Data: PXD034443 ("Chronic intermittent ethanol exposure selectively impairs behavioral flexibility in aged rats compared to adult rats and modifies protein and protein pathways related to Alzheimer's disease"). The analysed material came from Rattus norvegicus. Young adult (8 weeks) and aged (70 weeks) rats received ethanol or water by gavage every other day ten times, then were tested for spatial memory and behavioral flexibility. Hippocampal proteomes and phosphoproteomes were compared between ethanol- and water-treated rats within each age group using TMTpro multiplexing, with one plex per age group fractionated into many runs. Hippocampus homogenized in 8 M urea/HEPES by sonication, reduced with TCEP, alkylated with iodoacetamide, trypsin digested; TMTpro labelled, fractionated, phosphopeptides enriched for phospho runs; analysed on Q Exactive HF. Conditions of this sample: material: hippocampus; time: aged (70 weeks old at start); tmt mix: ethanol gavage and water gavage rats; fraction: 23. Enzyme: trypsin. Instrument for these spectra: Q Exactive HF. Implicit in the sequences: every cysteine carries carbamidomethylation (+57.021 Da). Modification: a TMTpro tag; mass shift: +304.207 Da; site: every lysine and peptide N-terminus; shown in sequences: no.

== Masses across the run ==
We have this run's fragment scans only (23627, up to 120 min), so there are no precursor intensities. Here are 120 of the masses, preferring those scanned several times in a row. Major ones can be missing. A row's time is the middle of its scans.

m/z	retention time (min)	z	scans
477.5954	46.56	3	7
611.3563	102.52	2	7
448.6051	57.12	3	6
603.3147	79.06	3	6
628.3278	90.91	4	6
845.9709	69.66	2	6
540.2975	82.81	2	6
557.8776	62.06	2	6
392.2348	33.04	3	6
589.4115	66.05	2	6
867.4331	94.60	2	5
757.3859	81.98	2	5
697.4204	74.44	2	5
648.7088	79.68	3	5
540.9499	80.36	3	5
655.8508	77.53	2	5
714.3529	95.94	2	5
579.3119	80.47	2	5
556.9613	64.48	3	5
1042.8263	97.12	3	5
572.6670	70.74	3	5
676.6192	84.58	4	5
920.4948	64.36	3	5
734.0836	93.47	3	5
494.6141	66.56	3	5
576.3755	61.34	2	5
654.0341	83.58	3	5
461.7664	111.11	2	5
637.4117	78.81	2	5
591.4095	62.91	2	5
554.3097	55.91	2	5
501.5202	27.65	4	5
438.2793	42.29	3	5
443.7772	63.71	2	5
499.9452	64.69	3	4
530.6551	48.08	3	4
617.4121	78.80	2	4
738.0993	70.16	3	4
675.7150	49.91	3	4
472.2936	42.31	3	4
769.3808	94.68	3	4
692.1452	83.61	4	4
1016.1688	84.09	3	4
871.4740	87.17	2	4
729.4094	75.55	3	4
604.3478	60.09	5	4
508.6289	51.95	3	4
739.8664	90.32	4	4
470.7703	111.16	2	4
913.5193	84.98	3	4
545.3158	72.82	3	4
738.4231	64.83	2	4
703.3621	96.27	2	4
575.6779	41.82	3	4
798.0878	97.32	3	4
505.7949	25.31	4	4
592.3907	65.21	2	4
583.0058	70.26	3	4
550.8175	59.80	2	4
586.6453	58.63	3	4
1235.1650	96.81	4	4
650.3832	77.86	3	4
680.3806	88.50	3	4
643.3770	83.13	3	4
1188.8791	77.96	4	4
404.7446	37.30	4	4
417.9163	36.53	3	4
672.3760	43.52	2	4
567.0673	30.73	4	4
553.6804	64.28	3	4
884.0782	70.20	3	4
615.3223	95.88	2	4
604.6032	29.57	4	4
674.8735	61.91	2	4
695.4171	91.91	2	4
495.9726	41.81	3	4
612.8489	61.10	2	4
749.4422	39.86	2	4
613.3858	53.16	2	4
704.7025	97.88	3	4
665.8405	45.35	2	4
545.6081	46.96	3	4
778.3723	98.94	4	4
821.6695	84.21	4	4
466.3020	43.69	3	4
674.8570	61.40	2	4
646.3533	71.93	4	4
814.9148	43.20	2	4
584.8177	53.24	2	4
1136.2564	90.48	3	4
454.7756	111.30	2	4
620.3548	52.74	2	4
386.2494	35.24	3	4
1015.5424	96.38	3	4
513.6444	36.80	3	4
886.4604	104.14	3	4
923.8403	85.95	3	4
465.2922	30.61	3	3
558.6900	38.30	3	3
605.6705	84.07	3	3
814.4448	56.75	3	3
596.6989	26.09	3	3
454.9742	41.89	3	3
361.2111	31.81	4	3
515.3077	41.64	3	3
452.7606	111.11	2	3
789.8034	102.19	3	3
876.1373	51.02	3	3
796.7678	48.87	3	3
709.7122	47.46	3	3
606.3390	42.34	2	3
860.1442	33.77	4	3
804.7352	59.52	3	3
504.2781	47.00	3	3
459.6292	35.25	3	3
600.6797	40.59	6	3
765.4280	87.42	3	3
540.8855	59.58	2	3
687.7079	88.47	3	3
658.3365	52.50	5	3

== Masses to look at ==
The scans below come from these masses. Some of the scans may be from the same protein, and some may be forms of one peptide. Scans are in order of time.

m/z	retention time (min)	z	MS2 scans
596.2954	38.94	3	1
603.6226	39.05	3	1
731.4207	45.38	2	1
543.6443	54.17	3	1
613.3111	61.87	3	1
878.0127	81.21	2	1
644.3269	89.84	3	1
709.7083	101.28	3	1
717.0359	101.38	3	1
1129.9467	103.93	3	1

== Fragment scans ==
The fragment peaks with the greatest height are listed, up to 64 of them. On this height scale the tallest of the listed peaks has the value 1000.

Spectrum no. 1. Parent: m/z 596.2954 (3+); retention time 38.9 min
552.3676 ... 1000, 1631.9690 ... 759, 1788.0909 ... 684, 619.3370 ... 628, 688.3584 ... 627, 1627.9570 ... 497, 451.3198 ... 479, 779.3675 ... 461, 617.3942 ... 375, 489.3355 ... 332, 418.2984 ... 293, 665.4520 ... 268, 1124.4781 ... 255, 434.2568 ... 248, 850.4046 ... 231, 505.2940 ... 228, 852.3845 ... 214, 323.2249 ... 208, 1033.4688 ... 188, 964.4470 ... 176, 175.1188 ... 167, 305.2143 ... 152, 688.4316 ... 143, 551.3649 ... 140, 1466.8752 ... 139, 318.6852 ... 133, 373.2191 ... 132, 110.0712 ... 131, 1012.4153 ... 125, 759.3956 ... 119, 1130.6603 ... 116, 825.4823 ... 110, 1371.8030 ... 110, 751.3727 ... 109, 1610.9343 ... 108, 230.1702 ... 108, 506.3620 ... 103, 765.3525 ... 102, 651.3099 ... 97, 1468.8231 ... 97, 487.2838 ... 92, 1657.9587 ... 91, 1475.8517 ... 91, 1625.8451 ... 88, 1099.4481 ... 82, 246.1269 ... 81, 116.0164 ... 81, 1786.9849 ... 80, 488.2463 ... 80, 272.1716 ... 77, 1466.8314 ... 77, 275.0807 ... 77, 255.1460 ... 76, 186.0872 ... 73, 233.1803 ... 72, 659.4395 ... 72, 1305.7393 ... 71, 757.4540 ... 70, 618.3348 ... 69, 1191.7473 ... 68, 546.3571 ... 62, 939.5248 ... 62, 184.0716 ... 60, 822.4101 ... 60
Shortlist: {"LAQASCSNYDTPR": "very strong"}
Fragment ions: 175.1188 (y1), 255.1460 (y2-NH3), 272.1716 (y2), 305.2143 (tag ion), 373.2191 (y3), 418.2984 (b1), 488.2463 (y4), 489.3355 (b2), 617.3942 (b3), 651.3099 (y5), 688.4316 (b4), 757.4540 (b5-H2O), 765.3525 (y6), 852.3845 (y7), 1012.4153 (y8), 1099.4481 (y9)

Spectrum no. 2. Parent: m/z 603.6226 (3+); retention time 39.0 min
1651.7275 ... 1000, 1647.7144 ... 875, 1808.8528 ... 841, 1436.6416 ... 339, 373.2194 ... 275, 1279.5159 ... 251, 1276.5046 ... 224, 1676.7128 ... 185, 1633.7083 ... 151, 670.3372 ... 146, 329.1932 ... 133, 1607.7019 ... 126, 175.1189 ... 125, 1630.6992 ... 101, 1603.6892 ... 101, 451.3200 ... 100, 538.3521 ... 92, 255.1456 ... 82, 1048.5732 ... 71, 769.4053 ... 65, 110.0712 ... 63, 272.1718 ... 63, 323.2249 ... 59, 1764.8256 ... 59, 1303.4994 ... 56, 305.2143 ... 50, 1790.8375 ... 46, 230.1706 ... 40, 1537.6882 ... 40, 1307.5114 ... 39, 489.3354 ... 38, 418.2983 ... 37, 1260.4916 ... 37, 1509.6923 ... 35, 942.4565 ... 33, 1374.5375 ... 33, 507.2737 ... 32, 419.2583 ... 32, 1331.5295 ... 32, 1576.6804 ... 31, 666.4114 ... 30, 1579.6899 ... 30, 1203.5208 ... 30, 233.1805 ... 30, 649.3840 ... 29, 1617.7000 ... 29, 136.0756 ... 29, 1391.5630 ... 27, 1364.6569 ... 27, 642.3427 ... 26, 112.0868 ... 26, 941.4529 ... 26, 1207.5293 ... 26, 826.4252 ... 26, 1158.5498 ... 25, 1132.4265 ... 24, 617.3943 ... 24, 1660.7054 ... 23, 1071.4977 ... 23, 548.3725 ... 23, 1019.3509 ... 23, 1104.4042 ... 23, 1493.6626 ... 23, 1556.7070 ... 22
Against scan 1, this peptide measures about 21.98 Da heavier. The peaks in common include that scan's b1, b2, b3, y1, y2 and y3.
Shortlist: {"LAQASCSNYDTPR with a sodium ion in place of a proton (+21.982 Da); the site is not settled": "strong"}
Fragment ions: 112.0868 (imm(R-NH3)), 136.0756 (imm(Y)), 175.1189 (y1), 255.1456 (y2-NH3), 272.1718 (y2), 305.2143 (tag ion), 373.2194 (y3), 418.2983 (b1), 489.3354 (b2), 617.3943 (b3), 1104.4042 (y9-NH3), 1303.4994 (y11-NH3), 1374.5375 (y12-NH3), 1391.5630 (y12), 1436.6416 (b10), 1509.6923 (a11), 1537.6882 (b11), 1808.8528 (prec)

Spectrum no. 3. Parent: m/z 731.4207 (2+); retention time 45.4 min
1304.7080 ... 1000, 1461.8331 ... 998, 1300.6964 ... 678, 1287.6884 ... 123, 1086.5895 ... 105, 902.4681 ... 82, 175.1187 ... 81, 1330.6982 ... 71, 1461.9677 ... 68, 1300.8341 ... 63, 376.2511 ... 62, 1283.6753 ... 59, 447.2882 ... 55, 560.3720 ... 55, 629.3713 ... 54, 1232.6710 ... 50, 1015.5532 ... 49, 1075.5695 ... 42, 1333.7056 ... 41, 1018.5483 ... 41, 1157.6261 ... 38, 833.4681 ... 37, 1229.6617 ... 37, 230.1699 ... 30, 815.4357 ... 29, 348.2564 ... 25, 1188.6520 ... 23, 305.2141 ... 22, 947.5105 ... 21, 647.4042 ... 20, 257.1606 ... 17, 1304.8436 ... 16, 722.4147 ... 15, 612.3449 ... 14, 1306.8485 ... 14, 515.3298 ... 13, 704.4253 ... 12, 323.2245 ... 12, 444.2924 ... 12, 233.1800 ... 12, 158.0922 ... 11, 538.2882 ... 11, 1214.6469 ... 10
Shortlist: {"AAISGENAGLVR": "very strong"}
Fragment ions: 158.0922 (y1-NH3), 175.1187 (y1), 257.1606 (y2-NH3), 305.2141 (tag ion), 348.2564 (a1), 376.2511 (b1), 444.2924 (y4), 447.2882 (b2), 515.3298 (y5), 560.3720 (b3), 612.3449 (y6-NH3), 629.3713 (y6), 647.4042 (b4), 704.4253 (b5), 722.4147 (prec-H2O^2+), 815.4357 (y8), 833.4681 (b6), 902.4681 (y9), 947.5105 (b7), 1015.5532 (y10), 1018.5483 (b8), 1075.5695 (b9), 1086.5895 (y11), 1188.6520 (b10), 1461.8331 (prec)

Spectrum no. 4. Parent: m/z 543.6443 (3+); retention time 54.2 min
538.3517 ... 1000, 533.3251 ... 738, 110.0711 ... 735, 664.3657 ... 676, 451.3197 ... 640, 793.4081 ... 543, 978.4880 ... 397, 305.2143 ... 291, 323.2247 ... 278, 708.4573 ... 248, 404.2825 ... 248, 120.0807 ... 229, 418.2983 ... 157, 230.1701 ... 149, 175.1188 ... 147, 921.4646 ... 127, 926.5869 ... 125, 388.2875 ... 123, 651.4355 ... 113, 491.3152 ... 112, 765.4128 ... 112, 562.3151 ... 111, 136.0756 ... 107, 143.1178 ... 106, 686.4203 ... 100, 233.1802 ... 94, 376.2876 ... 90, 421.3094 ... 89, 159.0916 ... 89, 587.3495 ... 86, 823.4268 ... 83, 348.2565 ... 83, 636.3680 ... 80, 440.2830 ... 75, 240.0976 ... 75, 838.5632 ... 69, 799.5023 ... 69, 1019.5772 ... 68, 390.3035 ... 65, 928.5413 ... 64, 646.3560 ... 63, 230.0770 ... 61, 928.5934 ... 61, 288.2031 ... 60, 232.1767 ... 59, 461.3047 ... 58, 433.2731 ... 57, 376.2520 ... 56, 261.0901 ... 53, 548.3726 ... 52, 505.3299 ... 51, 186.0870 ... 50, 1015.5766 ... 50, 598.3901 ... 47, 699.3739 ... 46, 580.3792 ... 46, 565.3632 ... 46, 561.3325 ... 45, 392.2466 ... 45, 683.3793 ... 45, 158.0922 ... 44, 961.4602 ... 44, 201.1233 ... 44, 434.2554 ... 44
Shortlist: {"VEMEQGLSK": "very strong"}
Fragment ions: 158.0922 (internal-QG-CO), 186.0870 (internal-QG), 201.1233 (internal-LS), 261.0901 (internal-EM), 305.2143 (tag ion), 376.2876 (a1), 404.2825 (b1), 451.3197 (y1), 505.3299 (a2), 533.3251 (b2), 538.3517 (y2), 636.3680 (a3), 646.3560 (b3-H2O), 651.4355 (y3), 664.3657 (b3), 708.4573 (y4), 765.4128 (a4), 793.4081 (b4), 921.4646 (b5), 961.4602 (b6-NH3), 978.4880 (b6)

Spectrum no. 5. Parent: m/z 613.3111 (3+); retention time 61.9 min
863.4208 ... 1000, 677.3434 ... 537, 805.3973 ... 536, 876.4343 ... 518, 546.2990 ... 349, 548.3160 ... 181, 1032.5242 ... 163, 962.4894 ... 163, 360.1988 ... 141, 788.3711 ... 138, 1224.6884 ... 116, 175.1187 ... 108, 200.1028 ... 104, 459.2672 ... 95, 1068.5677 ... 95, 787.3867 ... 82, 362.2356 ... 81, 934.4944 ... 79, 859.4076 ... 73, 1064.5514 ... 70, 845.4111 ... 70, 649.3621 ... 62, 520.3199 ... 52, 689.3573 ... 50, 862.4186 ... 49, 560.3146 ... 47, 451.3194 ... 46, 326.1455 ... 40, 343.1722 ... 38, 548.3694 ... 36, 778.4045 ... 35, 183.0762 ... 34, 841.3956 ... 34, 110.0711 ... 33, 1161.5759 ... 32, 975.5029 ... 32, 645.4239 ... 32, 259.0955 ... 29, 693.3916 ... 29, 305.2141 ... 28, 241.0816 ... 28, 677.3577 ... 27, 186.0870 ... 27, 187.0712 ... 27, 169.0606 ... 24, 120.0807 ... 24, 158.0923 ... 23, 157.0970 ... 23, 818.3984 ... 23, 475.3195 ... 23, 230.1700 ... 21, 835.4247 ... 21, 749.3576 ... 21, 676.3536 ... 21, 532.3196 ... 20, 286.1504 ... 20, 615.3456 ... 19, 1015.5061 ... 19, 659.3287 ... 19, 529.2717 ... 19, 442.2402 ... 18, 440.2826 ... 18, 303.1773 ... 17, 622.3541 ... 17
Shortlist: {"GWEEGVAQMSVGQR": "very strong"}
Fragment ions: 157.0970 (internal-GV), 158.0923 (y1-NH3), 169.0606 (internal-EG-H2O), 175.1187 (y1), 186.0870 (internal-GQ), 187.0712 (internal-EG), 200.1028 (internal-AQ), 286.1504 (y2-NH3), 303.1773 (y2), 305.2141 (tag ion), 343.1722 (y3-NH3), 360.1988 (y3), 362.2356 (b1), 442.2402 (y4-NH3), 459.2672 (y4), 520.3199 (a2), 529.2717 (y5-NH3), 546.2990 (y5), 548.3160 (b2), 649.3621 (a3), 659.3287 (y6-H2O), 677.3434 (y6), 677.3577 (b3), 787.3867 (y7-H2O), 788.3711 (y7-NH3), 805.3973 (y7), 835.4247 (a5), 845.4111 (b5-H2O), 859.4076 (y8-NH3), 863.4208 (b5), 876.4343 (y8), 934.4944 (a6), 962.4894 (b6), 975.5029 (y9), 1032.5242 (y10), 1161.5759 (b8)

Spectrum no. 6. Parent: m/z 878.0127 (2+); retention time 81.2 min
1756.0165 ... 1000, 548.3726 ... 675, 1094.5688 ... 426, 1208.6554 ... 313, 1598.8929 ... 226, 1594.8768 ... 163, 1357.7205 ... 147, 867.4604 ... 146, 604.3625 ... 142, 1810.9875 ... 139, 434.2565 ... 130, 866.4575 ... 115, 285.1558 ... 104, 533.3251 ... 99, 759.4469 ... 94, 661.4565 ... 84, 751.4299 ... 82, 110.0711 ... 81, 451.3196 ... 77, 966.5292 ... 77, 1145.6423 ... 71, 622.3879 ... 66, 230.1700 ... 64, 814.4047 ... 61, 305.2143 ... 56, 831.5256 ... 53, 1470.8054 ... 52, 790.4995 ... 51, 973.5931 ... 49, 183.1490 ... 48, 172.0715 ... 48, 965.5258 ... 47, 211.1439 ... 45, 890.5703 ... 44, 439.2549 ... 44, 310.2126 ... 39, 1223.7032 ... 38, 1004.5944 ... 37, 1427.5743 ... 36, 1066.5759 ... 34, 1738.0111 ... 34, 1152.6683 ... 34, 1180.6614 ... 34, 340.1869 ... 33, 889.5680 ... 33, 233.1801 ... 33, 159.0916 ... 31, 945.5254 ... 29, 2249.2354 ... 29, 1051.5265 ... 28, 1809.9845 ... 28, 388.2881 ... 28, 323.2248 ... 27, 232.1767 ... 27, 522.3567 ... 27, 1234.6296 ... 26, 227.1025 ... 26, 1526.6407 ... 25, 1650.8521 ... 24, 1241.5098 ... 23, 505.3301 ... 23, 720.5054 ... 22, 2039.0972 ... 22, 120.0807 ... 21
Shortlist: {"EVAFDVEIPK": "very strong"}
Fragment ions: 120.0807 (imm(F)), 305.2143 (tag ion), 340.1869 (internal-EIP), 434.2565 (b1), 439.2549 (internal-VEIP), 451.3196 (y1), 505.3301 (a2), 533.3251 (b2), 548.3726 (y2), 604.3625 (b3), 661.4565 (y3), 751.4299 (b4), 790.4995 (y4), 866.4575 (b5), 889.5680 (y5), 965.5258 (b6), 1004.5944 (y6), 1066.5759 (a7), 1094.5688 (b7)

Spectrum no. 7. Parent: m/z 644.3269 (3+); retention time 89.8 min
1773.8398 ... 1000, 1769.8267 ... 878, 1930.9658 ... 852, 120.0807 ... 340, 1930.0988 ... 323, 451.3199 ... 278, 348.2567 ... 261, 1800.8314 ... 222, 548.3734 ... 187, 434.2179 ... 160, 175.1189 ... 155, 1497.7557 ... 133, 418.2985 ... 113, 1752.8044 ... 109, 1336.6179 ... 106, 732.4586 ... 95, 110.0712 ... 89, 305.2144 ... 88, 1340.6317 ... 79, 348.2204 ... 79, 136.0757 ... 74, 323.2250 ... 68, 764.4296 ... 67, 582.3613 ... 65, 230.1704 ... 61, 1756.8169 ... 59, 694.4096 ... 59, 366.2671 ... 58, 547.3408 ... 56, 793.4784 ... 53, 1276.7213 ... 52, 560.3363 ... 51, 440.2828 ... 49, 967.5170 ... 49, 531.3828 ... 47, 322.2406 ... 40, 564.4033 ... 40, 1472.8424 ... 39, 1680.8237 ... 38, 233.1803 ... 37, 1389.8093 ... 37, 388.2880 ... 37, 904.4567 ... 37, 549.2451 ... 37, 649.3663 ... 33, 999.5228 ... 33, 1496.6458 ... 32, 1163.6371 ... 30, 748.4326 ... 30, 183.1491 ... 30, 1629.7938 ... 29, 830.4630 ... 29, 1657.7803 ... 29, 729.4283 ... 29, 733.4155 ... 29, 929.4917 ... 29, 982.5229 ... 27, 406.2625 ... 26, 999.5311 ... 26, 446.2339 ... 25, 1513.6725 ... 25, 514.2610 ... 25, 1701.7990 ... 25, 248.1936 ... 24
Shortlist: {"ICAVQEIIEDCVR, carrying a sodium ion in place of a proton (+21.982 Da) at an undetermined site": "weak"}
Fragment ions: 175.1189 (y1), 305.2144 (tag ion), 418.2985 (b1), 434.2179 (y3), 549.2451 (y4), 649.3663 (b3), 748.4326 (b4), 904.4567 (y7), 1336.6179 (y11-NH3), 1496.6458 (y12-NH3), 1497.7557 (b10), 1513.6725 (y12), 1629.7938 (a11), 1657.7803 (b11), 1930.9658 (prec)

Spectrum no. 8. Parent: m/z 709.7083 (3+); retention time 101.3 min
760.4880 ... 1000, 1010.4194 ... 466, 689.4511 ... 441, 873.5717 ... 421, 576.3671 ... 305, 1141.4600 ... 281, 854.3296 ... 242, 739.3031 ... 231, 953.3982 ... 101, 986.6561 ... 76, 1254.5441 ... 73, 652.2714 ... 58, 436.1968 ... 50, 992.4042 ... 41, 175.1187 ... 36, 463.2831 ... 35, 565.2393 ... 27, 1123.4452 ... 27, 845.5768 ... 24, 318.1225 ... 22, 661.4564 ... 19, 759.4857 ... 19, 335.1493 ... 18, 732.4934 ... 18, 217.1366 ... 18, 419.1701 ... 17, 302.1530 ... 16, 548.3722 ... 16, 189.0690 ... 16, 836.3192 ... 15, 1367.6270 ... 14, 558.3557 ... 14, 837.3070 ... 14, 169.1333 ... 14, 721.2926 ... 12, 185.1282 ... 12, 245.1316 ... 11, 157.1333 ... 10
Shortlist: {"GTLIALLMGVDSSETCR": "very strong"}
Fragment ions: 157.1333 (internal-IA-CO), 175.1187 (y1), 185.1282 (internal-IA), 189.0690 (internal-MG), 217.1366 (internal-LM-CO), 245.1316 (internal-LM), 302.1530 (internal-LMG), 318.1225 (y2-NH3), 335.1493 (y2), 419.1701 (y3-NH3), 436.1968 (y3), 463.2831 (b2), 548.3722 (a3), 558.3557 (b3-H2O), 565.2393 (y4), 576.3671 (b3), 652.2714 (y5), 661.4564 (a4), 689.4511 (b4), 721.2926 (y6-H2O), 732.4934 (a5), 739.3031 (y6), 760.4880 (b5), 836.3192 (y7-H2O), 837.3070 (y7-NH3), 845.5768 (a6), 854.3296 (y7), 873.5717 (b6), 953.3982 (y8), 986.6561 (b7), 992.4042 (y9-H2O), 1010.4194 (y9), 1123.4452 (y10-H2O), 1141.4600 (y10), 1254.5441 (y11), 1367.6270 (y12)

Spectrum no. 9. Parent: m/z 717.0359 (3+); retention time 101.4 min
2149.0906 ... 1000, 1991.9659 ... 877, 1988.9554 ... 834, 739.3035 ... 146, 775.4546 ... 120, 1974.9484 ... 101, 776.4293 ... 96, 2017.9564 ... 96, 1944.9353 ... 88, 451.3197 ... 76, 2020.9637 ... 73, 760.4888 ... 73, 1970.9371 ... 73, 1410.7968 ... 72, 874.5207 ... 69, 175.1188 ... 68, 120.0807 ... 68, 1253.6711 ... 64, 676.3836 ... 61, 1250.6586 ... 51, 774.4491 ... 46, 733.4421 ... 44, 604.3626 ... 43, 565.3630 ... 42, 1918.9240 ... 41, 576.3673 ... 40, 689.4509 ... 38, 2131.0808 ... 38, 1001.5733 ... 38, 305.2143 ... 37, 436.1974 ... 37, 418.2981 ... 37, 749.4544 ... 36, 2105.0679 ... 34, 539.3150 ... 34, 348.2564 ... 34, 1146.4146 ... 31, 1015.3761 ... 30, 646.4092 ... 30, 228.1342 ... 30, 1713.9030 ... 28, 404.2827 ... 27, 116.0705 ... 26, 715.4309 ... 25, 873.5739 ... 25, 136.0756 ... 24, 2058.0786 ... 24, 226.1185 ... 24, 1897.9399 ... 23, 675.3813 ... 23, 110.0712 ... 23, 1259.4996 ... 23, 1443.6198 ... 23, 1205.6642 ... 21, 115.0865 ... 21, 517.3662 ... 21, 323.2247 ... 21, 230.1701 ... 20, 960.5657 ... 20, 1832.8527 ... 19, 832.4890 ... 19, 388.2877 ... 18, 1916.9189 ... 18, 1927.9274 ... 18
Shortlist: {"GTLIALLMGVDSSETCR with a sodium ion in place of a proton (+21.982 Da); the site is not settled": "weak"}
Fragment ions: 175.1188 (y1), 305.2143 (tag ion), 436.1974 (y3), 576.3673 (b3), 689.4509 (b4), 739.3035 (y6), 760.4888 (b5), 873.5739 (b6), 1015.3761 (y9-NH3), 1146.4146 (y10-NH3), 1259.4996 (y11-NH3), 1410.7968 (b11), 1443.6198 (y13-NH3), 1713.9030 (b14), 2149.0906 (prec)

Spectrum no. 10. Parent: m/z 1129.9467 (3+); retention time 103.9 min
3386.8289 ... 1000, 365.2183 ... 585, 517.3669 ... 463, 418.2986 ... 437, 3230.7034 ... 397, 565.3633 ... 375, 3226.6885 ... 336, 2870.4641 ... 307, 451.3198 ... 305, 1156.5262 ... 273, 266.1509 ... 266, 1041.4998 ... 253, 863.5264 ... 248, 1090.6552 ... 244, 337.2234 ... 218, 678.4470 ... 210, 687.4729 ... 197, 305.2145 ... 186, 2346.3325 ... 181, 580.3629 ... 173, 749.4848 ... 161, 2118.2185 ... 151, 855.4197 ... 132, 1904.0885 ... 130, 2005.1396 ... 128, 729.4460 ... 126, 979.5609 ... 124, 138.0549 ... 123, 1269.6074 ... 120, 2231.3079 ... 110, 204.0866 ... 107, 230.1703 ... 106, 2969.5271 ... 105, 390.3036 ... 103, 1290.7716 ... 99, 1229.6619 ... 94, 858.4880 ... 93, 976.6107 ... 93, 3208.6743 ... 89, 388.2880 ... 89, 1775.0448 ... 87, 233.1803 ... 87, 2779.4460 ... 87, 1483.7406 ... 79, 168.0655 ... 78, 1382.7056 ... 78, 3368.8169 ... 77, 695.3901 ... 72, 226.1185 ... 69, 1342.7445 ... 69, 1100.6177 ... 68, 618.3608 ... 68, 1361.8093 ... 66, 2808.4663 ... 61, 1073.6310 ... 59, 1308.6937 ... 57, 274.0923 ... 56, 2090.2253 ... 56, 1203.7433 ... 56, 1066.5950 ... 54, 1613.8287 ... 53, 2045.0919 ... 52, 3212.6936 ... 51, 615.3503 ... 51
Shortlist: {"IVPDEIEEIKETLIDWCDEK with an M+1 precursor": "very strong"}
Fragment ions: 305.2145 (tag ion), 390.3036 (a1), 418.2986 (b1), 451.3198 (y1), 517.3669 (b2), 580.3629 (y2), 695.3901 (y3), 729.4460 (b4), 855.4197 (y4), 858.4880 (b5), 1041.4998 (y5), 1100.6177 (b7), 1156.5262 (y6), 1229.6619 (b8), 1269.6074 (y7), 1342.7445 (b9), 1382.7056 (y8), 1483.7406 (y9), 1775.0448 (b10), 1904.0885 (b11), 2005.1396 (b12), 2045.0919 (y11), 2090.2253 (a13), 2118.2185 (b13), 2231.3079 (b14), 2346.3325 (b15), 2870.4641 (y18), 2969.5271 (y19), 3386.8289 (prec)

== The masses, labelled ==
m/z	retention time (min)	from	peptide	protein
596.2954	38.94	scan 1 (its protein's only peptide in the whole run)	LAQASCSNYDTPR	Shisa7 (rests on one peptide)
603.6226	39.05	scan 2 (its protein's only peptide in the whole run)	LAQASCSNYDTPR with a sodium ion in place of a proton (+21.982 Da); the site is not settled	Shisa7 (rests on one peptide)
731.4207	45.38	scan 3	AAISGENAGLVR	Itih1
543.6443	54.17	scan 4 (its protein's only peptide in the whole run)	VEMEQGLSK	Hk2 (rests on one peptide)
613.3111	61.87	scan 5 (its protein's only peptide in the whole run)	GWEEGVAQMSVGQR	Fkbp1a (rests on one peptide)
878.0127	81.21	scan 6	EVAFDVEIPK	Itih1
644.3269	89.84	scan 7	ICAVQEIIEDCVR with a sodium ion in place of a proton (+21.982 Da) (unlocalised) (only a guess)	Bag5, if the peptide is right
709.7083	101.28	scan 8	GTLIALLMGVDSSETCR	Bag5
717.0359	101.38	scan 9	GTLIALLMGVDSSETCR plus a sodium ion in place of a proton (+21.982 Da), site not determined (only a guess)	Bag5, if the peptide is right
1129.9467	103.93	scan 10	IVPDEIEEIKETLIDWCDEK with an M+1 precursor	Gphn

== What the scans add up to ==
- Scans 3 and 6: 2 peptides of Inter-alpha-trypsin inhibitor heavy chain H1 (Itih1, B2RYM3). These scans cover residues 78-87 and 120-131 of its 904 residues.